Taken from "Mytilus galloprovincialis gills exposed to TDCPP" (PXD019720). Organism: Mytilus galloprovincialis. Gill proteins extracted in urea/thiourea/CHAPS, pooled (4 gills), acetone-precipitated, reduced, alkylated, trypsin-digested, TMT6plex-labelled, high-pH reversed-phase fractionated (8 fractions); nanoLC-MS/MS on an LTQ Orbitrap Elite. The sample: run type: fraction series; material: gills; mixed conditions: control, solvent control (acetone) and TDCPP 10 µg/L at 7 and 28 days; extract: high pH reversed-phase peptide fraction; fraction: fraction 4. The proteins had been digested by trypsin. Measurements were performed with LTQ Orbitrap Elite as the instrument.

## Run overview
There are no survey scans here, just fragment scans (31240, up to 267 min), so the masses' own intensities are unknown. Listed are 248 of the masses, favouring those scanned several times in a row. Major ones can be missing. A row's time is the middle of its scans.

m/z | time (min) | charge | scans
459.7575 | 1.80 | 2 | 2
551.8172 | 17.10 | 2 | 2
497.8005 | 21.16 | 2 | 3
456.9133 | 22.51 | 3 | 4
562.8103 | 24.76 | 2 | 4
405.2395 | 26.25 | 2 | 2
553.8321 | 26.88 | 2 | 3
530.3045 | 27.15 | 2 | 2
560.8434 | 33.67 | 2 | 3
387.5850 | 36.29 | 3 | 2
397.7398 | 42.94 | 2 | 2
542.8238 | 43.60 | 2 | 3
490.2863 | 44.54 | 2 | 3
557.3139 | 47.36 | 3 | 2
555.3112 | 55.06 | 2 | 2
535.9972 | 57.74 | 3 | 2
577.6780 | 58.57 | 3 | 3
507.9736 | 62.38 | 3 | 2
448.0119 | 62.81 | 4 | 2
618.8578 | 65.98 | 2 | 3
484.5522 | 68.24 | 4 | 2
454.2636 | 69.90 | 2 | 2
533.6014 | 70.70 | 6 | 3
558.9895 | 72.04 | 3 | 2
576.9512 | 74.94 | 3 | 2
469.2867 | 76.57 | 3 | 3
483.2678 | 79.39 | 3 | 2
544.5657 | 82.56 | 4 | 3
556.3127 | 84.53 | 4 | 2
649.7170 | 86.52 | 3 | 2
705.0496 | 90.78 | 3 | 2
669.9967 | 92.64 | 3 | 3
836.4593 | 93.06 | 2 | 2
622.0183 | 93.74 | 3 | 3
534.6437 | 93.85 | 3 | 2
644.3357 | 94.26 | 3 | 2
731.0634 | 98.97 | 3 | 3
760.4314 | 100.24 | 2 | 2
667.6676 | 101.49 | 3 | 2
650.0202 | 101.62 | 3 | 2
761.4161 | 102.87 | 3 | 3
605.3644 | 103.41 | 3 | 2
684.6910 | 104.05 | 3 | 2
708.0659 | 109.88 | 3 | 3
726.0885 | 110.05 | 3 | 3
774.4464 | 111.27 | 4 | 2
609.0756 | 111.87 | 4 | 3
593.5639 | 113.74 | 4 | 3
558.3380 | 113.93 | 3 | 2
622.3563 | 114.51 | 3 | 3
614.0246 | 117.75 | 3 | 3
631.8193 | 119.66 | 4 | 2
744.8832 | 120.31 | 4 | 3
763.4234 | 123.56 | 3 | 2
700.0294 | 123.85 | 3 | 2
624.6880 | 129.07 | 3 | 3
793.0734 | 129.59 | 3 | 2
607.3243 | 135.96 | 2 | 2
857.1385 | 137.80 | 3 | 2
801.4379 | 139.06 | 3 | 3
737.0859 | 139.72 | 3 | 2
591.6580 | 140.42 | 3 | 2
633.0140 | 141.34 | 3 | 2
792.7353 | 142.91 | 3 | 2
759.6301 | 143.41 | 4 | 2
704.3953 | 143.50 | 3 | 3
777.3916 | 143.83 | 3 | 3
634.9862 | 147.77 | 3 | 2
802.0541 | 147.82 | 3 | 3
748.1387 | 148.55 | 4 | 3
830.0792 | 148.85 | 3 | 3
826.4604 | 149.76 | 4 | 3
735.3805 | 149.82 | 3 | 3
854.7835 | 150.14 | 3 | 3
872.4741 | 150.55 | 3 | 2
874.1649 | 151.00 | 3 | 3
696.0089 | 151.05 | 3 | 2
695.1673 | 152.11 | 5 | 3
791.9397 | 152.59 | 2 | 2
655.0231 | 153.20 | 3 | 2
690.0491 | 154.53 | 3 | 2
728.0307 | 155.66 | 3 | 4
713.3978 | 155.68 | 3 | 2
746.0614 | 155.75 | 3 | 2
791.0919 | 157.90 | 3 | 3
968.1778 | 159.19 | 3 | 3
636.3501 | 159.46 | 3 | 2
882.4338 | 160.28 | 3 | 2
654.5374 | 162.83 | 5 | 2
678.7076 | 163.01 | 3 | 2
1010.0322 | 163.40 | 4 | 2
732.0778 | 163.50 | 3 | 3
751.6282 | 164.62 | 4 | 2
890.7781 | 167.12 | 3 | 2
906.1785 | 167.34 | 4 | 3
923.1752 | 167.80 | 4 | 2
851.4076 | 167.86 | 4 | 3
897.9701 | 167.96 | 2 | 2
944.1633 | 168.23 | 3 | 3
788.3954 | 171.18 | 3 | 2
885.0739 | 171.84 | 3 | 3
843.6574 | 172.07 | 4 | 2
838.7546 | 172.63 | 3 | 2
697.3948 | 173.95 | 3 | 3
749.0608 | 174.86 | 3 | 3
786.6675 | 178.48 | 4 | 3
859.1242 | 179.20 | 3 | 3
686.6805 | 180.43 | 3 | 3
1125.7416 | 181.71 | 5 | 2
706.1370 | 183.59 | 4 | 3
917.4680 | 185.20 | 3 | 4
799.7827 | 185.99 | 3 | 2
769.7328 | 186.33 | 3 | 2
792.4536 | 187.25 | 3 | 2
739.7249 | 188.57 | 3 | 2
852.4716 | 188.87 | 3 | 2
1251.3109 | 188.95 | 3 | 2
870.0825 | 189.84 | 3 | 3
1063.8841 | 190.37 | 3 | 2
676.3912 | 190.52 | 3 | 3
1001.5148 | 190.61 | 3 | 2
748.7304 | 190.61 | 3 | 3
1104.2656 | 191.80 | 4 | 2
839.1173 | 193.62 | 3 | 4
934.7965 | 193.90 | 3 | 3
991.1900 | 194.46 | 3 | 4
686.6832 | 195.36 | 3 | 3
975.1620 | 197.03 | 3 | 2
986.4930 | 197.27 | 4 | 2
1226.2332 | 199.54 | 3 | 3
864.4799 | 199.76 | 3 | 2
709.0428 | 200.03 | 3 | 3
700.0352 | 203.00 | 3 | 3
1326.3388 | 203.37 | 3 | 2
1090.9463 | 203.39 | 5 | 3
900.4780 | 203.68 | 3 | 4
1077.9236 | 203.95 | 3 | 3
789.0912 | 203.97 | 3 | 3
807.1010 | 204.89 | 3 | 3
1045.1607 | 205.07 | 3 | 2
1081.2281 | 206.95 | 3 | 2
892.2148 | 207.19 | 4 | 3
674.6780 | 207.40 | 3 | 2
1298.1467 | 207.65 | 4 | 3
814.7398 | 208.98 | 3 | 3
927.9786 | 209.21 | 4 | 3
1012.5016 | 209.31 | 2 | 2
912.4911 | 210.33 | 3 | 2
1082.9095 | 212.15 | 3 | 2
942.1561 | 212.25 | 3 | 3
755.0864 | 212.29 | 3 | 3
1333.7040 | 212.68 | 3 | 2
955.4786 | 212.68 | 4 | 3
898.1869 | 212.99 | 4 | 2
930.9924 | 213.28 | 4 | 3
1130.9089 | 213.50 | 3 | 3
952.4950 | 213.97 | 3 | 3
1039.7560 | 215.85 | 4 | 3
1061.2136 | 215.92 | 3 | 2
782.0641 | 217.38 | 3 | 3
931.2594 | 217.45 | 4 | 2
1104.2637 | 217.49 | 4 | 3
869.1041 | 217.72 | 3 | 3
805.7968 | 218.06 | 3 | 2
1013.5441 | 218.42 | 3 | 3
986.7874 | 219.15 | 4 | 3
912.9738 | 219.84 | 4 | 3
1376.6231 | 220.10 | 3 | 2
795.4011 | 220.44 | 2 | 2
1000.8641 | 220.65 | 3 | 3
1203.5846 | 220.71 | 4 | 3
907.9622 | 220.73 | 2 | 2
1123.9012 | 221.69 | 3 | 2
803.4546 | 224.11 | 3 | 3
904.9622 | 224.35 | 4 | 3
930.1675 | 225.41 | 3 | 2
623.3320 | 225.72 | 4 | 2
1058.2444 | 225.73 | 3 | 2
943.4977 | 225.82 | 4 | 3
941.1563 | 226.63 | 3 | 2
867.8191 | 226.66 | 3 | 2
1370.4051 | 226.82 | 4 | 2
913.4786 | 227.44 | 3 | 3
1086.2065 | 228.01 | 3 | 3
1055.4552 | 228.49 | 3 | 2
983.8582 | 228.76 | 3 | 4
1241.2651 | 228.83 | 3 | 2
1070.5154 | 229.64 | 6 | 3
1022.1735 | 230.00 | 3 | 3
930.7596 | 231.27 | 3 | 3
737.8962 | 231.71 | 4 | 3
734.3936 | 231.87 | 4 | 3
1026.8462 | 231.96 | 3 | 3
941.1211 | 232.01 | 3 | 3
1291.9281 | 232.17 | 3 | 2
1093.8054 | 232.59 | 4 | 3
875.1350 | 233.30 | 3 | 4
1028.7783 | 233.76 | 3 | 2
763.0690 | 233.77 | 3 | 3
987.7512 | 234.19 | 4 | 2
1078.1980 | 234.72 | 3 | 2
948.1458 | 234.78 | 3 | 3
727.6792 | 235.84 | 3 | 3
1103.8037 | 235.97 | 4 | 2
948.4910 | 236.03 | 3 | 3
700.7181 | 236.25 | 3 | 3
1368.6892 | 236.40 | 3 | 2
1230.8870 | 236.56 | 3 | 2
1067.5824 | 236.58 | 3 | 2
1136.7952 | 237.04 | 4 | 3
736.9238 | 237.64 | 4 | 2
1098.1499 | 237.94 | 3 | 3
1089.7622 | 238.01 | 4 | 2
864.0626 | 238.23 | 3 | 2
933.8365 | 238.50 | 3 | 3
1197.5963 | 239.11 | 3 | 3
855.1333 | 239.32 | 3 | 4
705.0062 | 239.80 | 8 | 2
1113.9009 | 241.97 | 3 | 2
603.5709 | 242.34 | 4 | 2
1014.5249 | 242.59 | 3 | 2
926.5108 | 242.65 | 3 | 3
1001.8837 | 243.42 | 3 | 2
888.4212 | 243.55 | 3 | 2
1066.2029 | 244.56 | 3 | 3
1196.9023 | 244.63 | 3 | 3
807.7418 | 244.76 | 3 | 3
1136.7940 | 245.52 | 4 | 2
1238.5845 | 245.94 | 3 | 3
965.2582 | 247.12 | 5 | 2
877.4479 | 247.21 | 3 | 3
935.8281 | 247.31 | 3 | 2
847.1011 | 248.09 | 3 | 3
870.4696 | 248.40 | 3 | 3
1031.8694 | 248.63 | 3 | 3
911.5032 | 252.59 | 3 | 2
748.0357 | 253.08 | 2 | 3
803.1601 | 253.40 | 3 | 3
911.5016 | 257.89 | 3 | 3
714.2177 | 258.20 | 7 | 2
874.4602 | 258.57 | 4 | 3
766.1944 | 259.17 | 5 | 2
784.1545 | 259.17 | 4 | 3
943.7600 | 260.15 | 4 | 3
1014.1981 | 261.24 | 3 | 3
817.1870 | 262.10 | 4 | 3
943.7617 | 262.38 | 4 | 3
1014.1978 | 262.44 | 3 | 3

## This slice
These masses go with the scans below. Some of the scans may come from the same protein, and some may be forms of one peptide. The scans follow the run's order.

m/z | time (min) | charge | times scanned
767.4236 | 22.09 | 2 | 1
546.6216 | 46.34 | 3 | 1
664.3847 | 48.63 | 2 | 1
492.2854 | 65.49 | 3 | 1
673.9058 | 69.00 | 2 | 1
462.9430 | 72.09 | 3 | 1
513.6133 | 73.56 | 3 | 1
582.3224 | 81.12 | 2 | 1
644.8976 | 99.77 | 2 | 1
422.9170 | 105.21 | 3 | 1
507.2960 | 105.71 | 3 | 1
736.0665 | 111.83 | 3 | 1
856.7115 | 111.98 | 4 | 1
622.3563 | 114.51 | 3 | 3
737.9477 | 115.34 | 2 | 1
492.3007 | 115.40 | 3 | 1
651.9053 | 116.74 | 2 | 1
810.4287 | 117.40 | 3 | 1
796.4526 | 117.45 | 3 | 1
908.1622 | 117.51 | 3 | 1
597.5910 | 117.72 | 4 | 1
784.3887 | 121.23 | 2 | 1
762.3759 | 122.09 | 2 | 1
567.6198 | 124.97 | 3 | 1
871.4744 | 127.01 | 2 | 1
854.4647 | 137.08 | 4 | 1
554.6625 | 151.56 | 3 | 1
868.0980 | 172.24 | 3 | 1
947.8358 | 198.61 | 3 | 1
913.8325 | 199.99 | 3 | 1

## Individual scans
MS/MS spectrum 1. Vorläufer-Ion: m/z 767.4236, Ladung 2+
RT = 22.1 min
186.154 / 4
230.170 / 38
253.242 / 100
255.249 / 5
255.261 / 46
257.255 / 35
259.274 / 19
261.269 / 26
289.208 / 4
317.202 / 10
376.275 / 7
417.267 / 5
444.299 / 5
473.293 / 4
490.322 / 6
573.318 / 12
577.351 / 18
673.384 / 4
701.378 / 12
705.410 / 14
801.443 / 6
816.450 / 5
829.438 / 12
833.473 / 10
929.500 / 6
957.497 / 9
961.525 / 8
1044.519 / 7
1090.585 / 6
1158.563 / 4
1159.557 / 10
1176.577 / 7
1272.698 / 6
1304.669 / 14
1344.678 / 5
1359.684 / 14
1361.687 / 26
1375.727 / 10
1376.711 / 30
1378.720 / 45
ID: (tmt)-SQQQQQSNK(tmt)
Certainty: 0.99
Other contenders: none in contention
Source protein: Calmodulin-like protein 3 (MGAL_10B066646, A0A8B6C2M7)
Annotation: intact tag 230.170, y3 577.351, y4 705.410, b3 573.318, b5 829.438, b4 701.378, b1 317.202, y5 833.473, b6 957.497, y6 961.525, y1 376.275, b7 1044.519, y2 490.322, a5 801.443, a6 929.500, a2 417.267, y5-NH3 816.450, a1 289.208, b8 1158.563, a4 673.384, y2-NH3 473.293

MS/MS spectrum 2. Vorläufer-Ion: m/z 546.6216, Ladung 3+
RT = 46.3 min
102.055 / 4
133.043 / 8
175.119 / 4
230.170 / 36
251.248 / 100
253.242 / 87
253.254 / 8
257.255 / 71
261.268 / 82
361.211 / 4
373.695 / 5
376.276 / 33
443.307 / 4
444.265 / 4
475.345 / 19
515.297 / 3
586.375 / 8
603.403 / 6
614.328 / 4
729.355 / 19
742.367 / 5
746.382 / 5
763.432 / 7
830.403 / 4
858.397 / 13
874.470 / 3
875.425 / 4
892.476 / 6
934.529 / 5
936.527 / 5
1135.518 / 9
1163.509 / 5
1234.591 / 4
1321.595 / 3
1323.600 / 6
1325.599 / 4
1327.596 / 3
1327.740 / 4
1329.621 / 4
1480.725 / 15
ID: (tmt)-MRNDEC(cam)QVK(tmt)
Certainty: 0.99
Other contenders: none in contention
Source protein: SCO-spondin (MGAL_10B040589, A0A8B6DPQ0)
Annotation: intact tag 230.170, y1 376.276, y2 475.345, b4-NH3 729.355, b5-NH3 858.397, a7 1135.518, C(cam) immonium 133.043, y3-NH3 586.375, y4 763.432, y3 603.403, y5 892.476, b4++ 373.695, b7 1163.509, b4 746.382, b3-NH3 614.328, E immonium 102.055, b1 361.211, b5 875.425, y5-H2O 874.470

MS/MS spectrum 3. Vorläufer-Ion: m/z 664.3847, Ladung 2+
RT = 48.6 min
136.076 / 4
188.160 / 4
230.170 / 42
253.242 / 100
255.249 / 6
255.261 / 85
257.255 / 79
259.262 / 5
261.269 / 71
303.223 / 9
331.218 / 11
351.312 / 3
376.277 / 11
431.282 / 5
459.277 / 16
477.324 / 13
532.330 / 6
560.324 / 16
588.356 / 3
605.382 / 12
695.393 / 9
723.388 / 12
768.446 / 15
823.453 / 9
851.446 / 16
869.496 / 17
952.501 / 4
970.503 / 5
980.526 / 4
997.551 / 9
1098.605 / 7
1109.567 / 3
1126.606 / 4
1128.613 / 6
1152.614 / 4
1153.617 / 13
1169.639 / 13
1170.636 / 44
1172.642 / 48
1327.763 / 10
ID: (tmt)-TQTYQTK(tmt)
Certainty: 0.99
Other contenders: none in contention
Source protein: SCO-spondin (MGAL_10B040589, A0A8B6DPQ0)
Annotation: intact tag 230.170, y5 869.496, b5 851.446, b2 459.277, b3 560.324, y4 768.446, y2 477.324, y3 605.382, b4 723.388, y1 376.277, b1 331.218, prec 1327.763, a5 823.453, a1 303.223, y6 997.551, a4 695.393, a3 532.330, a2 431.282, Y immonium 136.076, b6 952.501, y6-NH3 980.526, y3-NH3 588.356

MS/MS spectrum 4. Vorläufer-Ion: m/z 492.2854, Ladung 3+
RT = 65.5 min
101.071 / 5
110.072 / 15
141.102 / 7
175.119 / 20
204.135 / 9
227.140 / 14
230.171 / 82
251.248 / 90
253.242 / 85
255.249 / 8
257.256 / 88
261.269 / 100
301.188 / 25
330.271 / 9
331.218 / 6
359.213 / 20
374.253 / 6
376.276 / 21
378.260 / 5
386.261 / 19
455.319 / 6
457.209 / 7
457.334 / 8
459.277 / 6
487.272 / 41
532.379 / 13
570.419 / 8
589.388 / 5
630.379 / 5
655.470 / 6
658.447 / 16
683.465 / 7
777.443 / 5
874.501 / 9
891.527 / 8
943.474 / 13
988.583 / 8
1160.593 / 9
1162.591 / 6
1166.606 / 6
ID: (tmt)-EQPPFDK(tmt)R
Certainty: 0.98
Other contenders: none in contention
Source protein: Afadin (MGAL_10B075849, A0A8B6HJJ4)
Annotation: intact tag 230.171, b2 487.272, b1 359.213, y1 175.119, y2 532.379, b6 943.474, y5-NH3 874.501, y6 988.583, y5 891.527, a1 331.218, a2 459.277, y4-NH3 777.443, y3-NH3 630.379, Q immonium 101.071

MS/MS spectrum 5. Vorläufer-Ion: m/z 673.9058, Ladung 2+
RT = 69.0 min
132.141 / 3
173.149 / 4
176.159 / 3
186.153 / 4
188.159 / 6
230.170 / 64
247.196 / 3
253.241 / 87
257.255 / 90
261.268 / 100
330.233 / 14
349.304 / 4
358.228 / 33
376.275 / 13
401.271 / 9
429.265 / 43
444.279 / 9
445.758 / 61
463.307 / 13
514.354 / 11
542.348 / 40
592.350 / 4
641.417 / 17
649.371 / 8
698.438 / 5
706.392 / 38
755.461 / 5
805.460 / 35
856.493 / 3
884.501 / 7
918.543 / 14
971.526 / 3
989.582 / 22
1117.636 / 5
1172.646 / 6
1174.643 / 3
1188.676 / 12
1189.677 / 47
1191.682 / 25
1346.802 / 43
ID: (tmt)-QAIVGGESK(tmt)
Certainty: 0.99
Other contenders: none in contention
Source protein: SCO-spondin (MGAL_10B040589, A0A8B6DPQ0)
Annotation: intact tag 230.170, b2 429.265, prec 1346.802, b3 542.348, y5 706.392, y6 805.460, b1 358.228, y8 989.582, b4 641.417, a1 330.233, y7 918.543, y2 463.307, y1 376.275, a3 514.354, a2 401.271, y4 649.371, b7 884.501, b5 698.438, b6 755.461, y3 592.350, b8 971.526

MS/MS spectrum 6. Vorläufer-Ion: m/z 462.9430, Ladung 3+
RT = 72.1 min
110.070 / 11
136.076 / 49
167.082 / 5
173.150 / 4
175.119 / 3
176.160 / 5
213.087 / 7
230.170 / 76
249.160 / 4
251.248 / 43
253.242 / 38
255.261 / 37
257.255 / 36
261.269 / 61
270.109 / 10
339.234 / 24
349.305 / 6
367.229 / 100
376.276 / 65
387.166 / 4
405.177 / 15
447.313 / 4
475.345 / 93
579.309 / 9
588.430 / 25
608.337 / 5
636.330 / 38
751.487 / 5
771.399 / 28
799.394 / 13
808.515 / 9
ID: (tmt)-HPN(deam)GYIVK(tmt)
Certainty: 0.95
Other contenders: none in contention
Source protein: Uncharacterized protein (MGAL_10B075733, A0A8B6D3W7)
Annotation: b1 367.229, y2 475.345, intact tag 230.170, y1 376.276, Y immonium 136.076, b4 636.330, a5 771.399, y3 588.430, a1 339.234, b5 799.394, H immonium 110.070, internal PN(deam)G 270.109, y5 808.515, b3 579.309, internal PN(deam) 213.087, y4 751.487, a4 608.337

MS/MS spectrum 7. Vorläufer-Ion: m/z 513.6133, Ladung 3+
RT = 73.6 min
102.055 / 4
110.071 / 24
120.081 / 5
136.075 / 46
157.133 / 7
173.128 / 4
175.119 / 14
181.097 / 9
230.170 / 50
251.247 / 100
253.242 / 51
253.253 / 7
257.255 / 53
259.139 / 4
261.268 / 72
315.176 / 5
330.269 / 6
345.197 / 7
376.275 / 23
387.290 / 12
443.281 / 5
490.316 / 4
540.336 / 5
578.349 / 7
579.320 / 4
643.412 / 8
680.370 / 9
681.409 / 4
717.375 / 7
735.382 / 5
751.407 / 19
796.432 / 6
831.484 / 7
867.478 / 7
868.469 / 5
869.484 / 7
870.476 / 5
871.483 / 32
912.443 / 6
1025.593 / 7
ID: (tmt)-IMSSSADQNK(tmt)
Certainty: 0.90
Other contenders: none in contention
Source protein: SCO-spondin (MGAL_10B040589, A0A8B6DPQ0)
Annotation: intact tag 230.170, y1 376.275, b5-H2O 717.375, b5 735.382, y2 490.316

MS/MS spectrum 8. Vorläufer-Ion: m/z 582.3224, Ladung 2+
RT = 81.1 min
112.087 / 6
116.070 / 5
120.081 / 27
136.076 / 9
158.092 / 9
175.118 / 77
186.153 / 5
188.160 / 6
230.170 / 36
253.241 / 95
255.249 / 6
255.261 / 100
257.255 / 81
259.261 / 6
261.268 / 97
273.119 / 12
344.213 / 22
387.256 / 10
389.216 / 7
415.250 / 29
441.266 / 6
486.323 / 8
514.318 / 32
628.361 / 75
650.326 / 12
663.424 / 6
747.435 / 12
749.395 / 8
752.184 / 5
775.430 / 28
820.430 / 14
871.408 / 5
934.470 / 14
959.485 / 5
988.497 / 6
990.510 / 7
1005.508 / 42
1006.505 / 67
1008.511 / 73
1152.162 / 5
ID: (tmt)-NAVNFVDR
Certainty: 0.99
Other contenders: none in contention
Source protein: SCO-spondin (MGAL_10B040589, A0A8B6DPQ0)
Annotation: y1 175.118, b4 628.361, intact tag 230.170, b3 514.318, b2 415.250, b5 775.430, F immonium 120.081, b1 344.213, y7 820.430, y5 650.326, y2-NH3 273.119, a5 747.435, a2 387.256, y1-NH3 158.092, a3 486.323, y6 749.395, y3 389.216, R-NH3 immonium 112.087

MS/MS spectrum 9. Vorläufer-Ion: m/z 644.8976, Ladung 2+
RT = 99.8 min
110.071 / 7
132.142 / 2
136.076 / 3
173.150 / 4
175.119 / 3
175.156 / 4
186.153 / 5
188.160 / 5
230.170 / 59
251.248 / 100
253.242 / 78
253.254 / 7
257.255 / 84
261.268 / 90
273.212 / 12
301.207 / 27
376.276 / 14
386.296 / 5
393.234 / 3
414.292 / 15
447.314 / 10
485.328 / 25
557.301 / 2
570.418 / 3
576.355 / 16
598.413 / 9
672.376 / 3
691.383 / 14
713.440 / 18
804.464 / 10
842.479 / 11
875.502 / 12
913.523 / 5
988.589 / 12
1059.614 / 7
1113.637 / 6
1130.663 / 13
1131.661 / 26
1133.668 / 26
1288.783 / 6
ID: (tmt)-ALAIDEAK(tmt)
Certainty: 0.99
Other contenders: none in contention
Source protein: 17-beta-hydroxysteroid dehydrogenase 14 (MGAL_10B060416, A0A8B6HNS8)
Annotation: intact tag 230.170, b1 301.207, b3 485.328, b5 713.440, y3 576.355, b2 414.292, y1 376.276, y4 691.383, y7 988.589, y6 875.502, a1 273.212, b6 842.479, y2 447.314, y5 804.464, b4 598.413, prec 1288.783, b7 913.523, a2 386.296, a4 570.418

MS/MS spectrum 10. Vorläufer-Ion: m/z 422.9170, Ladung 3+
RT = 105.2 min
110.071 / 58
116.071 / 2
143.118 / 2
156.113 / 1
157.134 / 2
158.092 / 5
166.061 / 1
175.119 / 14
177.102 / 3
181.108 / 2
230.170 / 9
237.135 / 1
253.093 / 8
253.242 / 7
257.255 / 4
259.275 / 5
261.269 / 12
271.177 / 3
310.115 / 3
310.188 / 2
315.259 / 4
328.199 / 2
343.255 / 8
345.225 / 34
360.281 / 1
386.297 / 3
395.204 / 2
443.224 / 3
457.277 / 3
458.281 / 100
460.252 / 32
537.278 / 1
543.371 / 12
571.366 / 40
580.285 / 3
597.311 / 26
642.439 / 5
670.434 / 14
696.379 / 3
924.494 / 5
ID: (tmt)-IDLVHDGLR
Certainty: 0.99
Other contenders: none in contention
Source protein: Fibrinogen C-terminal domain-containing protein (MGAL_10B041705, A0A8B6FCI8)
Annotation: b2 458.281, H immonium 110.071, b3 571.366, y3 345.225, y4 460.252, y5 597.311, y1 175.119, b4 670.434, a3 543.371, intact tag 230.170, internal HD 253.093, b1 343.255, a4 642.439, y1-NH3 158.092, y8 924.494, a1 315.259, y5-NH3 580.285, y4-NH3 443.224, y2-NH3 271.177, y6 696.379, internal HDG 310.115, y3-NH3 328.199, internal VH 237.135

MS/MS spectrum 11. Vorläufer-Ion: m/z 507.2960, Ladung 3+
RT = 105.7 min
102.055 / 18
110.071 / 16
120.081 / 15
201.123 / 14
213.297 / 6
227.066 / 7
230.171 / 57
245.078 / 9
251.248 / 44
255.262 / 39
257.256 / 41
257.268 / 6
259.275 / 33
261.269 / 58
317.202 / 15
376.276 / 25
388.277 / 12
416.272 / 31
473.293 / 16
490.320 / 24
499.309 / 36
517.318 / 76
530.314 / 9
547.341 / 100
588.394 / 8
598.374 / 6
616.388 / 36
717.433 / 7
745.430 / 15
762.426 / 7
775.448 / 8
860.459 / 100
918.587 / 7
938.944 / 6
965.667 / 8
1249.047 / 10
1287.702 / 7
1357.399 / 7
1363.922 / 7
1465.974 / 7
ID: (tmt)-SVTVEDLGNK(tmt)
Certainty: 0.99
Other contenders: none in contention
Source protein: OTU domain-containing protein (MGAL_10B074117, A0A8B6BU82)
Annotation: y3 547.341, b6 860.459, b3 517.318, intact tag 230.171, b3-H2O 499.309, b4 616.388, b2 416.272, y1 376.276, y2 490.320, E immonium 102.055, y2-NH3 473.293, b5 745.430, b1 317.202, internal VT 201.123, a2 388.277, internal ED 245.078, y3-NH3 530.314, y5 775.448, a4 588.394, a5 717.433, internal ED-H2O 227.066, b4-H2O 598.374

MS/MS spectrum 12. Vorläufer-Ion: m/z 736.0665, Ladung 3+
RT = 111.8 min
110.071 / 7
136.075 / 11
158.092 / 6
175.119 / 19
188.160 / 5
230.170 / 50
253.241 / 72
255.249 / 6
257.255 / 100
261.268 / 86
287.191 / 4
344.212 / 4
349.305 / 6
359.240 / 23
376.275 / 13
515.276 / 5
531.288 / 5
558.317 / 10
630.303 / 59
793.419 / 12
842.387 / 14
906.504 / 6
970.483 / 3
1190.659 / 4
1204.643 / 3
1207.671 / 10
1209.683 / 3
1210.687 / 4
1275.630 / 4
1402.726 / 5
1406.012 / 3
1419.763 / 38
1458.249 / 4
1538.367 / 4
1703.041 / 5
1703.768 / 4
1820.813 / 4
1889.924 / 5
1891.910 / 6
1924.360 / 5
ID: (tmt)-GGGGGDPDTK(tmt)LYVGDLAR
Certainty: 0.99
Other contenders: none in contention
Source protein: Splicing factor, arginine/serine-rich 7 (MGAL_10B074313, A0A8B6DCD8)
Annotation: b6 630.303, intact tag 230.170, y3 359.240, y1 175.119, b8 842.387, y7 793.419, Y immonium 136.075, y8 906.504, y1-NH3 158.092, y5 531.288, b5 515.276, b2 344.212, b1 287.191

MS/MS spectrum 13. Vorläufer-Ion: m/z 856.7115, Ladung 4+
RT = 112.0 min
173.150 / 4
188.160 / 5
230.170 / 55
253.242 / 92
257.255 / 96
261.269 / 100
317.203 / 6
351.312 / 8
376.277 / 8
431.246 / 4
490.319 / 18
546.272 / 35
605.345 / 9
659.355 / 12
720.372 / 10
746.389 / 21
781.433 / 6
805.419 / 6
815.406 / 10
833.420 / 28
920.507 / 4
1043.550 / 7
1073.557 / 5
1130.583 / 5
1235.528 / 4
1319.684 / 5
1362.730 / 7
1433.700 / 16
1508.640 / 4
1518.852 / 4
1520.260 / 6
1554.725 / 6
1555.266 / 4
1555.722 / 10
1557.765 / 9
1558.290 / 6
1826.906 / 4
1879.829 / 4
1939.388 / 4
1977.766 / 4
ID: (tmt)-SNDLSSPLSTSDK(tmt)DALQEK(tmt)DDNK(tmt)
Certainty: 0.99
Other contenders: none in contention
Source protein: SCO-spondin (MGAL_10B040589, A0A8B6DPQ0)
Annotation: intact tag 230.170, b3 546.272, b6 833.420, b5 746.389, y2 490.319, b12 1433.700, b4 659.355, y4 720.372, b6-H2O 815.406, y3 605.345, y1 376.277, b8 1043.550, b1 317.203, b9 1130.583, y9 1518.852, b2 431.246

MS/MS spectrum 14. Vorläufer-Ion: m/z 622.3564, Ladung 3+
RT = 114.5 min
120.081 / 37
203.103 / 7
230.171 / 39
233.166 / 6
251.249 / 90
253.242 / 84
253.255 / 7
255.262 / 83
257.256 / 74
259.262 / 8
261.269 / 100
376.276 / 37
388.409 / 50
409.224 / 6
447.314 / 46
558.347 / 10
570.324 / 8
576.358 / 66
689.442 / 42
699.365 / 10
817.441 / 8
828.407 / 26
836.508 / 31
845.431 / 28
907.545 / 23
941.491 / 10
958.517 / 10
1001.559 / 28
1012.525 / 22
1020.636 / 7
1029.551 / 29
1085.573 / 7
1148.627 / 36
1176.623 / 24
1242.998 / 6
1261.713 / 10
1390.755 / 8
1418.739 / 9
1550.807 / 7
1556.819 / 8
ID: (tmt)-SRNEEIAFLEAK(tmt)
Certainty: 0.99
Other contenders: none in contention
Source protein: Afadin (MGAL_10B075849, A0A8B6HJJ4)
Annotation: y3 576.358, y2 447.314, y4 689.442, intact tag 230.171, y1 376.276, F immonium 120.081, a8 1148.627, y5 836.508, b7 1029.551, b5 845.431, a7 1001.559, b5-NH3 828.407, b8 1176.623, y6 907.545, b7-NH3 1012.525, b4-NH3 699.365, b6 958.517, b6-NH3 941.491, y3-H2O 558.347, b10 1418.739, a5 817.441, b3-NH3 570.324, a10 1390.755, y7 1020.636

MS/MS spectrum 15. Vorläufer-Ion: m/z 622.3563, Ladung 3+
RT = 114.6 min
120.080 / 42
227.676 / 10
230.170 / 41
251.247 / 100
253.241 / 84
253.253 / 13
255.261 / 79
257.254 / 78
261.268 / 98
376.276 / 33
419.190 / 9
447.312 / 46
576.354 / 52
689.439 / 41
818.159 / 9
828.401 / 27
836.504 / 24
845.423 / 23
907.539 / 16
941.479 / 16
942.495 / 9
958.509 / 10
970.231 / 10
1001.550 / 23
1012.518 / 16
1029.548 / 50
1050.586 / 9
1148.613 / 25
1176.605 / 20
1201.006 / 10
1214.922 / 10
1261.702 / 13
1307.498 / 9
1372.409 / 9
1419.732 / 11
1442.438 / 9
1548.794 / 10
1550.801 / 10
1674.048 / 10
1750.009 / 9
Same precursor as scan 14 and at about the same time. The peaks in common include that scan's b7, b8, y1, y2, y3, y4, y5 and y6.
ID: (tmt)-SRNEEIAFLEAK(tmt)
Certainty: 0.99
Other contenders: none in contention
Source protein: Afadin (MGAL_10B075849, A0A8B6HJJ4)
Annotation: y3 576.354, b7 1029.548, y2 447.312, F immonium 120.080, intact tag 230.170, y4 689.439, y1 376.276, b5-NH3 828.401, a8 1148.613, y5 836.504, b5 845.423, a7 1001.550, b8 1176.605, b7-NH3 1012.518, b6-NH3 941.479, y6 907.539, y9-NH3 1261.702, b6 958.509

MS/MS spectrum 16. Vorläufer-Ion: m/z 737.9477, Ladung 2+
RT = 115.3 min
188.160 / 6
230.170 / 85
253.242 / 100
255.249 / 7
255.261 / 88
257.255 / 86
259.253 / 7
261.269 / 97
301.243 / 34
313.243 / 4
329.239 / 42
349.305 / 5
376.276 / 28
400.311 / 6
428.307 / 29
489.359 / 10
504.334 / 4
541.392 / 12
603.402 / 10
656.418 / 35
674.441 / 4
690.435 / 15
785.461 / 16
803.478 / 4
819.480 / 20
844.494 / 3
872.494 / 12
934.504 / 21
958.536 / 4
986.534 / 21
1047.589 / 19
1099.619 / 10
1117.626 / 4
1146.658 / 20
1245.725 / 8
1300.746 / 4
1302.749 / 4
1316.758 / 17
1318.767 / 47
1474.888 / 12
ID: (tmt)-VVIDESNIK(tmt)
Certainty: 0.99
Other contenders: none in contention
Source protein: SCO-spondin (MGAL_10B040589, A0A8B6DPQ0)
Annotation: intact tag 230.170, b1 329.239, b4 656.418, a1 301.243, b2 428.307, y1 376.276, y6 934.504, b7 986.534, y8 1146.658, y5 819.480, y7 1047.589, b5 785.461, y4 690.435, b6 872.494, b3 541.392, prec 1474.888, b8 1099.619, y2 489.359, y3 603.402, a2 400.311, a7 958.536, a6 844.494

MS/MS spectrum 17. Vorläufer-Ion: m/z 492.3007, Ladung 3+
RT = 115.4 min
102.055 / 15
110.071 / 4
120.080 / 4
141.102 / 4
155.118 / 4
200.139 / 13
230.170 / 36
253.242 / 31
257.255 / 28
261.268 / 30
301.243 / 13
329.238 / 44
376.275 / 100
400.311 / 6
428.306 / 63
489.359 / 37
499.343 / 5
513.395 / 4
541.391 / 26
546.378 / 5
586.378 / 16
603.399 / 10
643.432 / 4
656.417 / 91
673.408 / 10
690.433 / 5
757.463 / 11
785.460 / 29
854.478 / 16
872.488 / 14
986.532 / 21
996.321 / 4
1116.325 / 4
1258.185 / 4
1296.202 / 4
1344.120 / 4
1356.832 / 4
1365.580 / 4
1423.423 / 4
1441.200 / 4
The same neutral mass as scan 16, at another charge and at about the same time. The peaks in common include that scan's b4, b5, b6, b7, y1, y2, y3 and y4.
ID: (tmt)-VVIDESNIK(tmt)
Certainty: 0.99
Other contenders: none in contention
Source protein: SCO-spondin (MGAL_10B040589, A0A8B6DPQ0)
Annotation: y1 376.275, b4 656.417, b2 428.306, b1 329.238, y2 489.359, intact tag 230.170, b5 785.460, b3 541.391, b7 986.532, b6-H2O 854.478, y3-NH3 586.378, E immonium 102.055, b6 872.488, a1 301.243, a5 757.463, y4-NH3 673.408, y3 603.399, a2 400.311, y4 690.433, a3 513.395

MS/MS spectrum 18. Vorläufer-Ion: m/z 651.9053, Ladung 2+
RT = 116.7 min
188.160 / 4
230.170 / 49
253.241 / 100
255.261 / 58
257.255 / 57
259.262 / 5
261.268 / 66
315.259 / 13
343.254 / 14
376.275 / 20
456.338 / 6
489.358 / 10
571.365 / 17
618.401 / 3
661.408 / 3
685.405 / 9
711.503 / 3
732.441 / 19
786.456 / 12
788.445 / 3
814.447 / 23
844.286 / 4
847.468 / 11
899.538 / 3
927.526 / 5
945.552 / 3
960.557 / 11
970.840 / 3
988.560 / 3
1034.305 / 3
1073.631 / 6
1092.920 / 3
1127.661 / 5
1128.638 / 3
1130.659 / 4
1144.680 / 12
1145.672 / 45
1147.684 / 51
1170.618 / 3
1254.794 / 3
ID: (tmt)-LLDNEIK(tmt)
Certainty: 0.99
Other contenders: none in contention
Source protein: 26S proteasome regulatory subunit T5 (MGAL_10B045249, A0A8B6BI87)
Annotation: intact tag 230.170, b5 814.447, y1 376.275, y4 732.441, b3 571.365, b1 343.254, a1 315.259, a5 786.456, y5 847.468, y6 960.557, y2 489.358, b4 685.405, b2 456.338, b6 927.526, y3 618.401, a6 899.538

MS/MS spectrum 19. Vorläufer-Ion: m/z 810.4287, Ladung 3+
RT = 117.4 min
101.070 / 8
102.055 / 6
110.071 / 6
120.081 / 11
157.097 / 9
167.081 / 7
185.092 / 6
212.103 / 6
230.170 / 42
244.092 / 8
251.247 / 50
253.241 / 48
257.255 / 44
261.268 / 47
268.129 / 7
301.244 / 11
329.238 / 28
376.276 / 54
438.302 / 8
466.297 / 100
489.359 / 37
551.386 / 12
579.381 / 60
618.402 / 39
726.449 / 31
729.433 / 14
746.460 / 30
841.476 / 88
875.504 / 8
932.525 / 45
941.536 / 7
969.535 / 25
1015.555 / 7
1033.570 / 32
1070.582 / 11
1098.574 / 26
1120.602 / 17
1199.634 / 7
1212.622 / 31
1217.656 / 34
ID: (tmt)-VHIFDQENPSTGEQELK(tmt)
Certainty: 0.99
Other contenders: none in contention
Source protein: SCO-spondin (MGAL_10B040589, A0A8B6DPQ0)
Annotation: b2 466.297, b5 841.476, b3 579.381, y1 376.276, y6 932.525, intact tag 230.170, y3 618.402, y2 489.359, y9 1217.656, y7 1033.570, b4 726.449, b8 1212.622, y4 746.460, b1 329.238, b7 1098.574, b6 969.535, y8 1120.602, y4-NH3 729.433, a3 551.386, F immonium 120.081, a7 1070.582, a1 301.244, internal PS-CO 157.097, internal DQ 244.092, a2 438.302, y5 875.504, Q immonium 101.070, a6 941.536, y7-H2O 1015.555, internal PS-H2O 167.081, H immonium 110.071, E immonium 102.055, internal NP 212.103, internal PS 185.092

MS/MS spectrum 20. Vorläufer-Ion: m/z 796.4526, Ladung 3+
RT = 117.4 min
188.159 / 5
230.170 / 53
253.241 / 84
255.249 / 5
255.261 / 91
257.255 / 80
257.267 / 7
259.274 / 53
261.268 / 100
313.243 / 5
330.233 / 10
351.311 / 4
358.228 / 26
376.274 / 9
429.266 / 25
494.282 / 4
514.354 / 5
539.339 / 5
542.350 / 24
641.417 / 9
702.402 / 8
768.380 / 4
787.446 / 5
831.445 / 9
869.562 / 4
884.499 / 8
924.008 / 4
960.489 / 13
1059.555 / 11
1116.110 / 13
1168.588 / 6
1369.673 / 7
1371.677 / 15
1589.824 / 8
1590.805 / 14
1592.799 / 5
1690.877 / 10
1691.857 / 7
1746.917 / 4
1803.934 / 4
Relative to scan 5, this peptide measures about 1040.54 Da heavier. Recurring here: scan 5's b1, b2, b3, b4, b7 and y1. Moved by the same mass: scan 5's y5 to 1746.917 (y11 here).
ID: (tmt)-QAIVGGESK(tmt)VEEYYK(tmt)
Certainty: 0.99
Other contenders: none in contention
Source protein: SCO-spondin (MGAL_10B040589, A0A8B6DPQ0)
Annotation: intact tag 230.170, b1 358.228, b2 429.266, b3 542.350, y5 960.489, y6 1059.555, a1 330.233, b4 641.417, y1 376.274, y4 831.445, y3 702.402, b7 884.499, y2 539.339, a3 514.354, y11 1746.917

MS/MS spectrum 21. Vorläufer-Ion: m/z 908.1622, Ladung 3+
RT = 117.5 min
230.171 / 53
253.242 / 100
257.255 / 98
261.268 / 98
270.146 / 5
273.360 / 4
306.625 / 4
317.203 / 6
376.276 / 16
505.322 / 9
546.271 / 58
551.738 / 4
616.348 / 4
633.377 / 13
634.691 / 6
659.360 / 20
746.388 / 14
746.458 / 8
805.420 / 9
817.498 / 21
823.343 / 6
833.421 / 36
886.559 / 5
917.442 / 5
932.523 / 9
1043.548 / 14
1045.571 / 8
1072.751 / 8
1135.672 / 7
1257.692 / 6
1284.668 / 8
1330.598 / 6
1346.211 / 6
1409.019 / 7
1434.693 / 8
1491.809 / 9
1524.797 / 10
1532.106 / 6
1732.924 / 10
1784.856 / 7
Against scan 13, the neutral mass is about 701.35 Da lighter. Shared peaks include scan 13's b1, b3, b4, b5, b6, b8 and y1. Moved by the same mass: scan 13's y9 to 817.498 (y5 here).
ID: (tmt)-SNDLSSPLSTSDK(tmt)DALQEK(tmt)
Certainty: 0.99
Other contenders: none in contention
Source protein: SCO-spondin (MGAL_10B040589, A0A8B6DPQ0)
Annotation: b3 546.271, intact tag 230.171, b6 833.421, y5 817.498, b4 659.360, y1 376.276, b5 746.388, b8 1043.548, y3 633.377, a6 805.420, y6 932.523, y2 505.322, y4 746.458, b1 317.203, y3-NH3 616.348

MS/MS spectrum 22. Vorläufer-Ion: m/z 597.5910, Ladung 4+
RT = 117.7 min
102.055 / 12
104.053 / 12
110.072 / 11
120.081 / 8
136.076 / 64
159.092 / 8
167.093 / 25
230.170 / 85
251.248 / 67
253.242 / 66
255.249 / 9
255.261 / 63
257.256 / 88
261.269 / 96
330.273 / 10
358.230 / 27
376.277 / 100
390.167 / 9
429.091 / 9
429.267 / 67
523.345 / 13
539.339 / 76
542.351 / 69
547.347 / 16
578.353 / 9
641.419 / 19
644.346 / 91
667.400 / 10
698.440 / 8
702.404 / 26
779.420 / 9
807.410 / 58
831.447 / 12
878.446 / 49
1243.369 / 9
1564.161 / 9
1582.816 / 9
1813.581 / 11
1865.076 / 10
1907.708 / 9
The same neutral mass as scan 20, at another charge and at about the same time. Shared peaks include that scan's b1, b2, b3, b4, y1, y2, y3 and y4.
ID: (tmt)-QAIVGGESK(tmt)VEEYYK(tmt)
Certainty: 0.99
Other contenders: none in contention
Source protein: SCO-spondin (MGAL_10B040589, A0A8B6DPQ0)
Annotation: y1 376.277, intact tag 230.170, y2 539.339, b3 542.351, b2 429.267, Y immonium 136.076, b1 358.230, y3 702.404, b4 641.419, y4 831.447, E immonium 102.055, b5 698.440

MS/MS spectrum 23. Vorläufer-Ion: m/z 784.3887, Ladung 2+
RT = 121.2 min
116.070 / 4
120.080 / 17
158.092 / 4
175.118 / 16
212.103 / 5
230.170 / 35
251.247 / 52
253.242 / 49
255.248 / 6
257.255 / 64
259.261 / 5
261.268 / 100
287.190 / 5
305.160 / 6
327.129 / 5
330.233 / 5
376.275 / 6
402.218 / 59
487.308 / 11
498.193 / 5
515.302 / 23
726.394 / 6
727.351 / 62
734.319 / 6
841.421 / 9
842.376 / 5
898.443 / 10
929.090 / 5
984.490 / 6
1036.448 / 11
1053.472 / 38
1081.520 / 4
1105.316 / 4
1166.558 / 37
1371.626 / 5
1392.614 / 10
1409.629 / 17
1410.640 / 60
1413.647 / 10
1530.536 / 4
ID: (tmt)-GDIPNDGNSFFR
Certainty: 0.99
Other contenders: none in contention
Source protein: OTU domain-containing protein (MGAL_10B074117, A0A8B6BU82)
Annotation: y6 727.351, b2 402.218, y9 1053.472, y10 1166.558, intact tag 230.170, b3 515.302, F immonium 120.080, y1 175.118, a3 487.308, y9-NH3 1036.448, b7 898.443, b6 841.421, y2-NH3 305.160, b5 726.394, internal PND 327.129, internal PN 212.103, internal PNDGN 498.193, b1 287.190, y7 842.376, y1-NH3 158.092

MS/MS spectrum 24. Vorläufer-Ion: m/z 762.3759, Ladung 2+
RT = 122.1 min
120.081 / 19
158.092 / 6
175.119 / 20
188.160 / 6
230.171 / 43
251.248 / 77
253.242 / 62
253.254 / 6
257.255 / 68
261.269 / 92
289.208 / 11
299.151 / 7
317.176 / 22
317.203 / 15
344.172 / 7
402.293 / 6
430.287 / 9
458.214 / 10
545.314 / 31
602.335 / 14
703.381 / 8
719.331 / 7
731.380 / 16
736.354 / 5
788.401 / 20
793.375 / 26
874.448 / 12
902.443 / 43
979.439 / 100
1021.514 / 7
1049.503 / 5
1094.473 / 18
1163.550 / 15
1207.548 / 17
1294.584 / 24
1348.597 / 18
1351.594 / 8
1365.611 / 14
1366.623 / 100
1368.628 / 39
ID: (tmt)-SLDGEGNFNWR
Certainty: 0.99
Other contenders: none in contention
Source protein: C2 domain-containing protein (MGAL_10B067015, A0A8B6FZ76)
Annotation: y8 979.439, intact tag 230.171, b7 902.443, b3 545.314, y6 793.375, b6 788.401, y1 175.119, F immonium 120.081, y9 1094.473, y10 1207.548, b5 731.380, b9 1163.550, b1 317.203, b4 602.335, a7 874.448, a1 289.208, y3-NH3 458.214, b2 430.287, a5 703.381, a8 1021.514, y2-NH3 344.172, y5-NH3 719.331, a2 402.293, y1-NH3 158.092, b8 1049.503, y5 736.354

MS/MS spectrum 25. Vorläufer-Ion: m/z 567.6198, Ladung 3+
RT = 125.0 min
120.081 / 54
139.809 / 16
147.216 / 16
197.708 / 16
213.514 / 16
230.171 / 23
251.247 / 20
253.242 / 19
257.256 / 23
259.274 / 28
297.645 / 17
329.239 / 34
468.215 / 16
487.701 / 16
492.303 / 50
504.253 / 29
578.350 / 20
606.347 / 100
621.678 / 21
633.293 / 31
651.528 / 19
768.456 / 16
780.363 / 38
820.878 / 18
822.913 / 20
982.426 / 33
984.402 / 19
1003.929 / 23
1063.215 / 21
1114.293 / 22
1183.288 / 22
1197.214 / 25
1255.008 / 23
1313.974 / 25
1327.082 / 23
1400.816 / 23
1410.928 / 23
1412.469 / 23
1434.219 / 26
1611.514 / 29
ID: (tmt)-VYNISDFESQNR
Certainty: 0.99
Other contenders: none in contention
Source protein: C2 domain-containing protein (MGAL_10B067015, A0A8B6FZ76)
Annotation: b3 606.347, F immonium 120.081, b2 492.303, y6 780.363, b1 329.239, y8 982.426, y5 633.293, y4 504.253, intact tag 230.171, a3 578.350

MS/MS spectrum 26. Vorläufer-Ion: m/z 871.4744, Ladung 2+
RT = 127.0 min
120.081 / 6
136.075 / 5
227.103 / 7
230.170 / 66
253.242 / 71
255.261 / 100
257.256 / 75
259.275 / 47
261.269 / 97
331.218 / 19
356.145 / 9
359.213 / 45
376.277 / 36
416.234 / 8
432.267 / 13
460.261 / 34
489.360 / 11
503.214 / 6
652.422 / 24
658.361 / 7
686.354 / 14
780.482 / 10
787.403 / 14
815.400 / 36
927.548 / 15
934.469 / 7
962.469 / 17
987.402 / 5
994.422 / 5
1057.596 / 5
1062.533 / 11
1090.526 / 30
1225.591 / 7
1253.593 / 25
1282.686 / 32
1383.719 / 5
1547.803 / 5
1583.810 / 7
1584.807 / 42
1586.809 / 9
ID: (tmt)-ETPEEFQYIK(tmt)
Certainty: 0.99
Other contenders: none in contention
Source protein: SCO-spondin (MGAL_10B040589, A0A8B6DPQ0)
Annotation: intact tag 230.170, b1 359.213, b5 815.400, y1 376.277, b2 460.261, y8 1282.686, b7 1090.526, b8 1253.593, y3 652.422, a1 331.218, b6 962.469, y5 927.548, b4 686.354, a5 787.403, a2 432.267, a7 1062.533, y2 489.360, y4 780.482, internal PEE 356.145, a4 658.361, a8 1225.591, a6 934.469, F immonium 120.081, internal PEEF 503.214, Y immonium 136.075, y9 1383.719

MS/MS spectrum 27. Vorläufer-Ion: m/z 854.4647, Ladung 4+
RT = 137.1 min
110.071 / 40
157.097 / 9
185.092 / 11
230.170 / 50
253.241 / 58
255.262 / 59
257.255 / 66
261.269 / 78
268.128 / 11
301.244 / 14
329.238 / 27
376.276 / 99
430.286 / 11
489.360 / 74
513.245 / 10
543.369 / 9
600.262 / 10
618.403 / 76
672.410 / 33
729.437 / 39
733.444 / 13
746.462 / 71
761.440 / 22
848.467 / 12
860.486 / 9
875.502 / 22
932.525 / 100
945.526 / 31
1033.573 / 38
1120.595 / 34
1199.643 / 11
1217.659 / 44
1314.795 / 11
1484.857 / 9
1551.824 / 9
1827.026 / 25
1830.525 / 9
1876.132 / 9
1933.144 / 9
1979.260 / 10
Compared with scan 19, the neutral mass is about 985.57 Da heavier. The peaks in common include that scan's y2, y3, y4, y5, y6, y7, y8 and y9. Moved by the same mass: scan 19's b5 to 1827.026 (b12 here).
ID: (tmt)-VTLEGEK(tmt)VHIFDQENPSTGEQELK(tmt)
Certainty: 0.99
Other contenders: none in contention
Source protein: SCO-spondin (MGAL_10B040589, A0A8B6DPQ0)
Annotation: y6 932.525, y1 376.276, y3 618.403, y2 489.360, y4 746.462, intact tag 230.170, y9 1217.659, H immonium 110.071, b5 729.437, y7 1033.573, y8 1120.595, b4 672.410, b1 329.238, b12 1827.026, y5 875.502, a1 301.244, b8 1314.795, y9-H2O 1199.643, internal PS 185.092, b2 430.286, internal PSTGEQ 600.262, internal HIFD 513.245, b3 543.369, internal PS-CO 157.097

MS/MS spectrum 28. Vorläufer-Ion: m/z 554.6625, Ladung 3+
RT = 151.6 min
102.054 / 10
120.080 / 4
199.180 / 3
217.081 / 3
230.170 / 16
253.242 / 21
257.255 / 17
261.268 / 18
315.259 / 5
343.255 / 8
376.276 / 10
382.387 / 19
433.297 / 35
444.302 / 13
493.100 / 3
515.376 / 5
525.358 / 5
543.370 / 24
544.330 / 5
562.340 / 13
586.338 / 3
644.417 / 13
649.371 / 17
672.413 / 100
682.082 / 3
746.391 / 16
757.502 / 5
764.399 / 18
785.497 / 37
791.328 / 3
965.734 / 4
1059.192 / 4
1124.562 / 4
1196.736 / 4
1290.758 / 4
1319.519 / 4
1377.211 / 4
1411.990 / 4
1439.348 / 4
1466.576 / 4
ID: (tmt)-ITVELLDSEGK(tmt)
Certainty: 0.99
Other contenders: none in contention
Source protein: SCO-spondin (MGAL_10B040589, A0A8B6DPQ0)
Annotation: b4 672.413, b5 785.497, y2 433.297, b3 543.370, y5 764.399, y4 649.371, intact tag 230.170, y5-H2O 746.391, y3 562.340, a4 644.417, b2 444.302, E immonium 102.054, y1 376.276, b1 343.255, a3 515.376, a1 315.259, b3-H2O 525.358, a5 757.502, y3-H2O 544.330, internal SE 217.081

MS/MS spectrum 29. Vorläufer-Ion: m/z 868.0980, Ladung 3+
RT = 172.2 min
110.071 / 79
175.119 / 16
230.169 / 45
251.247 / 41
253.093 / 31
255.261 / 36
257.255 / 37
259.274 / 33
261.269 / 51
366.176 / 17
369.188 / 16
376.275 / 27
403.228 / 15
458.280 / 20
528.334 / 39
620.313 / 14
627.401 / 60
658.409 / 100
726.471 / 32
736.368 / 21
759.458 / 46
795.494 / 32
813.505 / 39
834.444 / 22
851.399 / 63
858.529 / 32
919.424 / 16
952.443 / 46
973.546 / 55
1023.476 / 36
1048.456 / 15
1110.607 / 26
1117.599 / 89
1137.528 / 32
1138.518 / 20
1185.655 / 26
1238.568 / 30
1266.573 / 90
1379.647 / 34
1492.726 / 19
ID: LGGEAWSPTETDLQPSVTISFPNR
Certainty: 0.60
Other contenders: none in contention
Source protein: SCO-spondin (MGAL_10B040589, A0A8B6DPQ0), if the peptide is right
Annotation: y10 1117.599, y7 834.444, y1 175.119, y3-NH3 369.188, y5 620.313

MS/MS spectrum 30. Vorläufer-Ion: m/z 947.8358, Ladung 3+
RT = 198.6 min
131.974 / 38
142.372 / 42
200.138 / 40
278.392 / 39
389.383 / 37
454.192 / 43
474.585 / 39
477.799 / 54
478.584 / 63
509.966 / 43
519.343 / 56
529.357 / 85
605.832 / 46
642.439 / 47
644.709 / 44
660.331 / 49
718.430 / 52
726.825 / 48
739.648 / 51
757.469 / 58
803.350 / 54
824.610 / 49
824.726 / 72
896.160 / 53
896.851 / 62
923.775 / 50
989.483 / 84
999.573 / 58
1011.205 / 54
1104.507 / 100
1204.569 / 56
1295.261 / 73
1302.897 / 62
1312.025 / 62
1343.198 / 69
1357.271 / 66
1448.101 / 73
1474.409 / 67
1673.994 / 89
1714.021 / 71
ID: (tmt)-TVVIDNQQVVVDVVDNDSALWQR
Certainty: 0.90
Other contenders: none in contention
Source protein: Uncharacterized protein (MGAL_10B075733, A0A8B6D3W7)
Annotation: y9 1104.507, b3 529.357, y8 989.483, b5 757.469, b7 999.573, b4 642.439

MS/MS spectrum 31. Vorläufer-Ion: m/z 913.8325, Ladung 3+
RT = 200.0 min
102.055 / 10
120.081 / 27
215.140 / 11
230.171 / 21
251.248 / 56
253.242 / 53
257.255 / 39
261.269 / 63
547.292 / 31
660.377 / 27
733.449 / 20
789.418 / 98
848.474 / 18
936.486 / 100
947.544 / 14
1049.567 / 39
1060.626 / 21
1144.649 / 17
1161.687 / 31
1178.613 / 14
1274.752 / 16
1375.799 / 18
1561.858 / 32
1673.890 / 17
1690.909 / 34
ID: (tmt)-TSEIEFIEGETLTLVDNSK(tmt)R
Certainty: 0.99
Other contenders: none in contention
Source protein: SH3 domain-containing protein (MGAL_10B073607, A0A8B6HA24)
Annotation: b6 936.486, b5 789.418, b7 1049.567, y13 1690.909, y12 1561.858, b3 547.292, y8 1161.687, F immonium 120.081, b4 660.377, intact tag 230.171, y7 1060.626, y4 733.449, y5 848.474, y10 1375.799, y13-NH3 1673.890, y8-NH3 1144.649, y9 1274.752, y6 947.544, b8 1178.613, internal TL 215.140, E immonium 102.055

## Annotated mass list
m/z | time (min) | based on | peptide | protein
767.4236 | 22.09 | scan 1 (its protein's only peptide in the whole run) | (tmt)-SQQQQQSNK(tmt) | Calmodulin-like protein 3 (A0A8B6C2M7) (rests on one peptide)
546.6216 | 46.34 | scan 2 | (tmt)-MRNDEC(cam)QVK(tmt) | SCO-spondin (A0A8B6DPQ0)
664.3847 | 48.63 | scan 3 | (tmt)-TQTYQTK(tmt) | SCO-spondin (A0A8B6DPQ0)
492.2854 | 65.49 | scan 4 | (tmt)-EQPPFDK(tmt)R | Afadin (A0A8B6HJJ4)
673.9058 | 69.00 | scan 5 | (tmt)-QAIVGGESK(tmt) | SCO-spondin (A0A8B6DPQ0)
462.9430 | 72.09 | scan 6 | (tmt)-HPN(deam)GYIVK(tmt) | Uncharacterized protein (A0A8B6D3W7)
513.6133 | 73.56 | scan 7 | (tmt)-IMSSSADQNK(tmt) | SCO-spondin (A0A8B6DPQ0)
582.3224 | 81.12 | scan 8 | (tmt)-NAVNFVDR | SCO-spondin (A0A8B6DPQ0)
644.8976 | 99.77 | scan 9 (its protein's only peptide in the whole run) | (tmt)-ALAIDEAK(tmt) | 17-beta-hydroxysteroid dehydrogenase 14 (A0A8B6HNS8) (rests on one peptide)
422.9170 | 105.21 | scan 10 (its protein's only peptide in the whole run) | (tmt)-IDLVHDGLR | Fibrinogen C-terminal domain-containing protein (A0A8B6FCI8) (rests on one peptide)
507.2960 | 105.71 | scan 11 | (tmt)-SVTVEDLGNK(tmt) | OTU domain-containing protein (A0A8B6BU82)
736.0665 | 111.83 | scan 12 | (tmt)-GGGGGDPDTK(tmt)LYVGDLAR | Splicing factor, arginine/serine-rich 7 (A0A8B6DCD8)
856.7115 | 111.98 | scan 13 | (tmt)-SNDLSSPLSTSDK(tmt)DALQEK(tmt)DDNK(tmt) | SCO-spondin (A0A8B6DPQ0)
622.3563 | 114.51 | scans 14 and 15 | (tmt)-SRNEEIAFLEAK(tmt) | Afadin (A0A8B6HJJ4)
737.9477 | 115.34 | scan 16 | (tmt)-VVIDESNIK(tmt) | SCO-spondin (A0A8B6DPQ0)
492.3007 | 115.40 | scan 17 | (tmt)-VVIDESNIK(tmt) | SCO-spondin (A0A8B6DPQ0)
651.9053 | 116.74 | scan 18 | (tmt)-LLDNEIK(tmt) | 26S proteasome regulatory subunit T5 (A0A8B6BI87)
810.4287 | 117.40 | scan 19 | (tmt)-VHIFDQENPSTGEQELK(tmt) | SCO-spondin (A0A8B6DPQ0)
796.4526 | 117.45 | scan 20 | (tmt)-QAIVGGESK(tmt)VEEYYK(tmt) | SCO-spondin (A0A8B6DPQ0)
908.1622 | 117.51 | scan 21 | (tmt)-SNDLSSPLSTSDK(tmt)DALQEK(tmt) | SCO-spondin (A0A8B6DPQ0)
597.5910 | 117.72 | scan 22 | (tmt)-QAIVGGESK(tmt)VEEYYK(tmt) | SCO-spondin (A0A8B6DPQ0)
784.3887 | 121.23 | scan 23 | (tmt)-GDIPNDGNSFFR | OTU domain-containing protein (A0A8B6BU82)
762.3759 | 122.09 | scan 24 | (tmt)-SLDGEGNFNWR | C2 domain-containing protein (A0A8B6FZ76)
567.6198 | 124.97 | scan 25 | (tmt)-VYNISDFESQNR | C2 domain-containing protein (A0A8B6FZ76)
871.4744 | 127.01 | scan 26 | (tmt)-ETPEEFQYIK(tmt) | SCO-spondin (A0A8B6DPQ0)
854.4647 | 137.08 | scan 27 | (tmt)-VTLEGEK(tmt)VHIFDQENPSTGEQELK(tmt) | SCO-spondin (A0A8B6DPQ0)
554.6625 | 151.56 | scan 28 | (tmt)-ITVELLDSEGK(tmt) | SCO-spondin (A0A8B6DPQ0)
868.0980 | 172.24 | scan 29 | LGGEAWSPTETDLQPSVTISFPNR (uncertain) | SCO-spondin (A0A8B6DPQ0), if the peptide is right
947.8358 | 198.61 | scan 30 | (tmt)-TVVIDNQQVVVDVVDNDSALWQR | Uncharacterized protein (A0A8B6D3W7)
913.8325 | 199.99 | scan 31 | (tmt)-TSEIEFIEGETLTLVDNSK(tmt)R | SH3 domain-containing protein (A0A8B6HA24)

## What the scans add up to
- Scans 2, 3, 5, 7, 8, 13, 16, 17, 19, 20, 21, 22, 26, 27 and 28: 13 peptides of SCO-spondin (MGAL_10B040589, A0A8B6DPQ0). These scans cover residues 84-93, 671-694, 770-786, 1301-1315, 2115-2146, 2692-2701, 3713-3723 and 3729-3735 of its 4032 residues. Scan 29 may belong here too.
- Scans 4, 14 and 15: 2 peptides of Afadin (MGAL_10B075849, A0A8B6HJJ4). These scans cover residues 181-188 and 773-784 of its 1234 residues.
- Scans 6 and 30: 2 peptides of Uncharacterized protein (MGAL_10B075733, A0A8B6D3W7). These scans cover residues 116-123 and 131-153 of its 234 residues.
- Scans 11 and 23: 2 peptides of OTU domain-containing protein (MGAL_10B074117, A0A8B6BU82). These scans cover residues 173-182 and 244-255 of its 556 residues.
- Scans 24 and 25: 2 peptides of C2 domain-containing protein (MGAL_10B067015, A0A8B6FZ76). These scans cover residues 1086-1097 and 1221-1231 of its 1446 residues.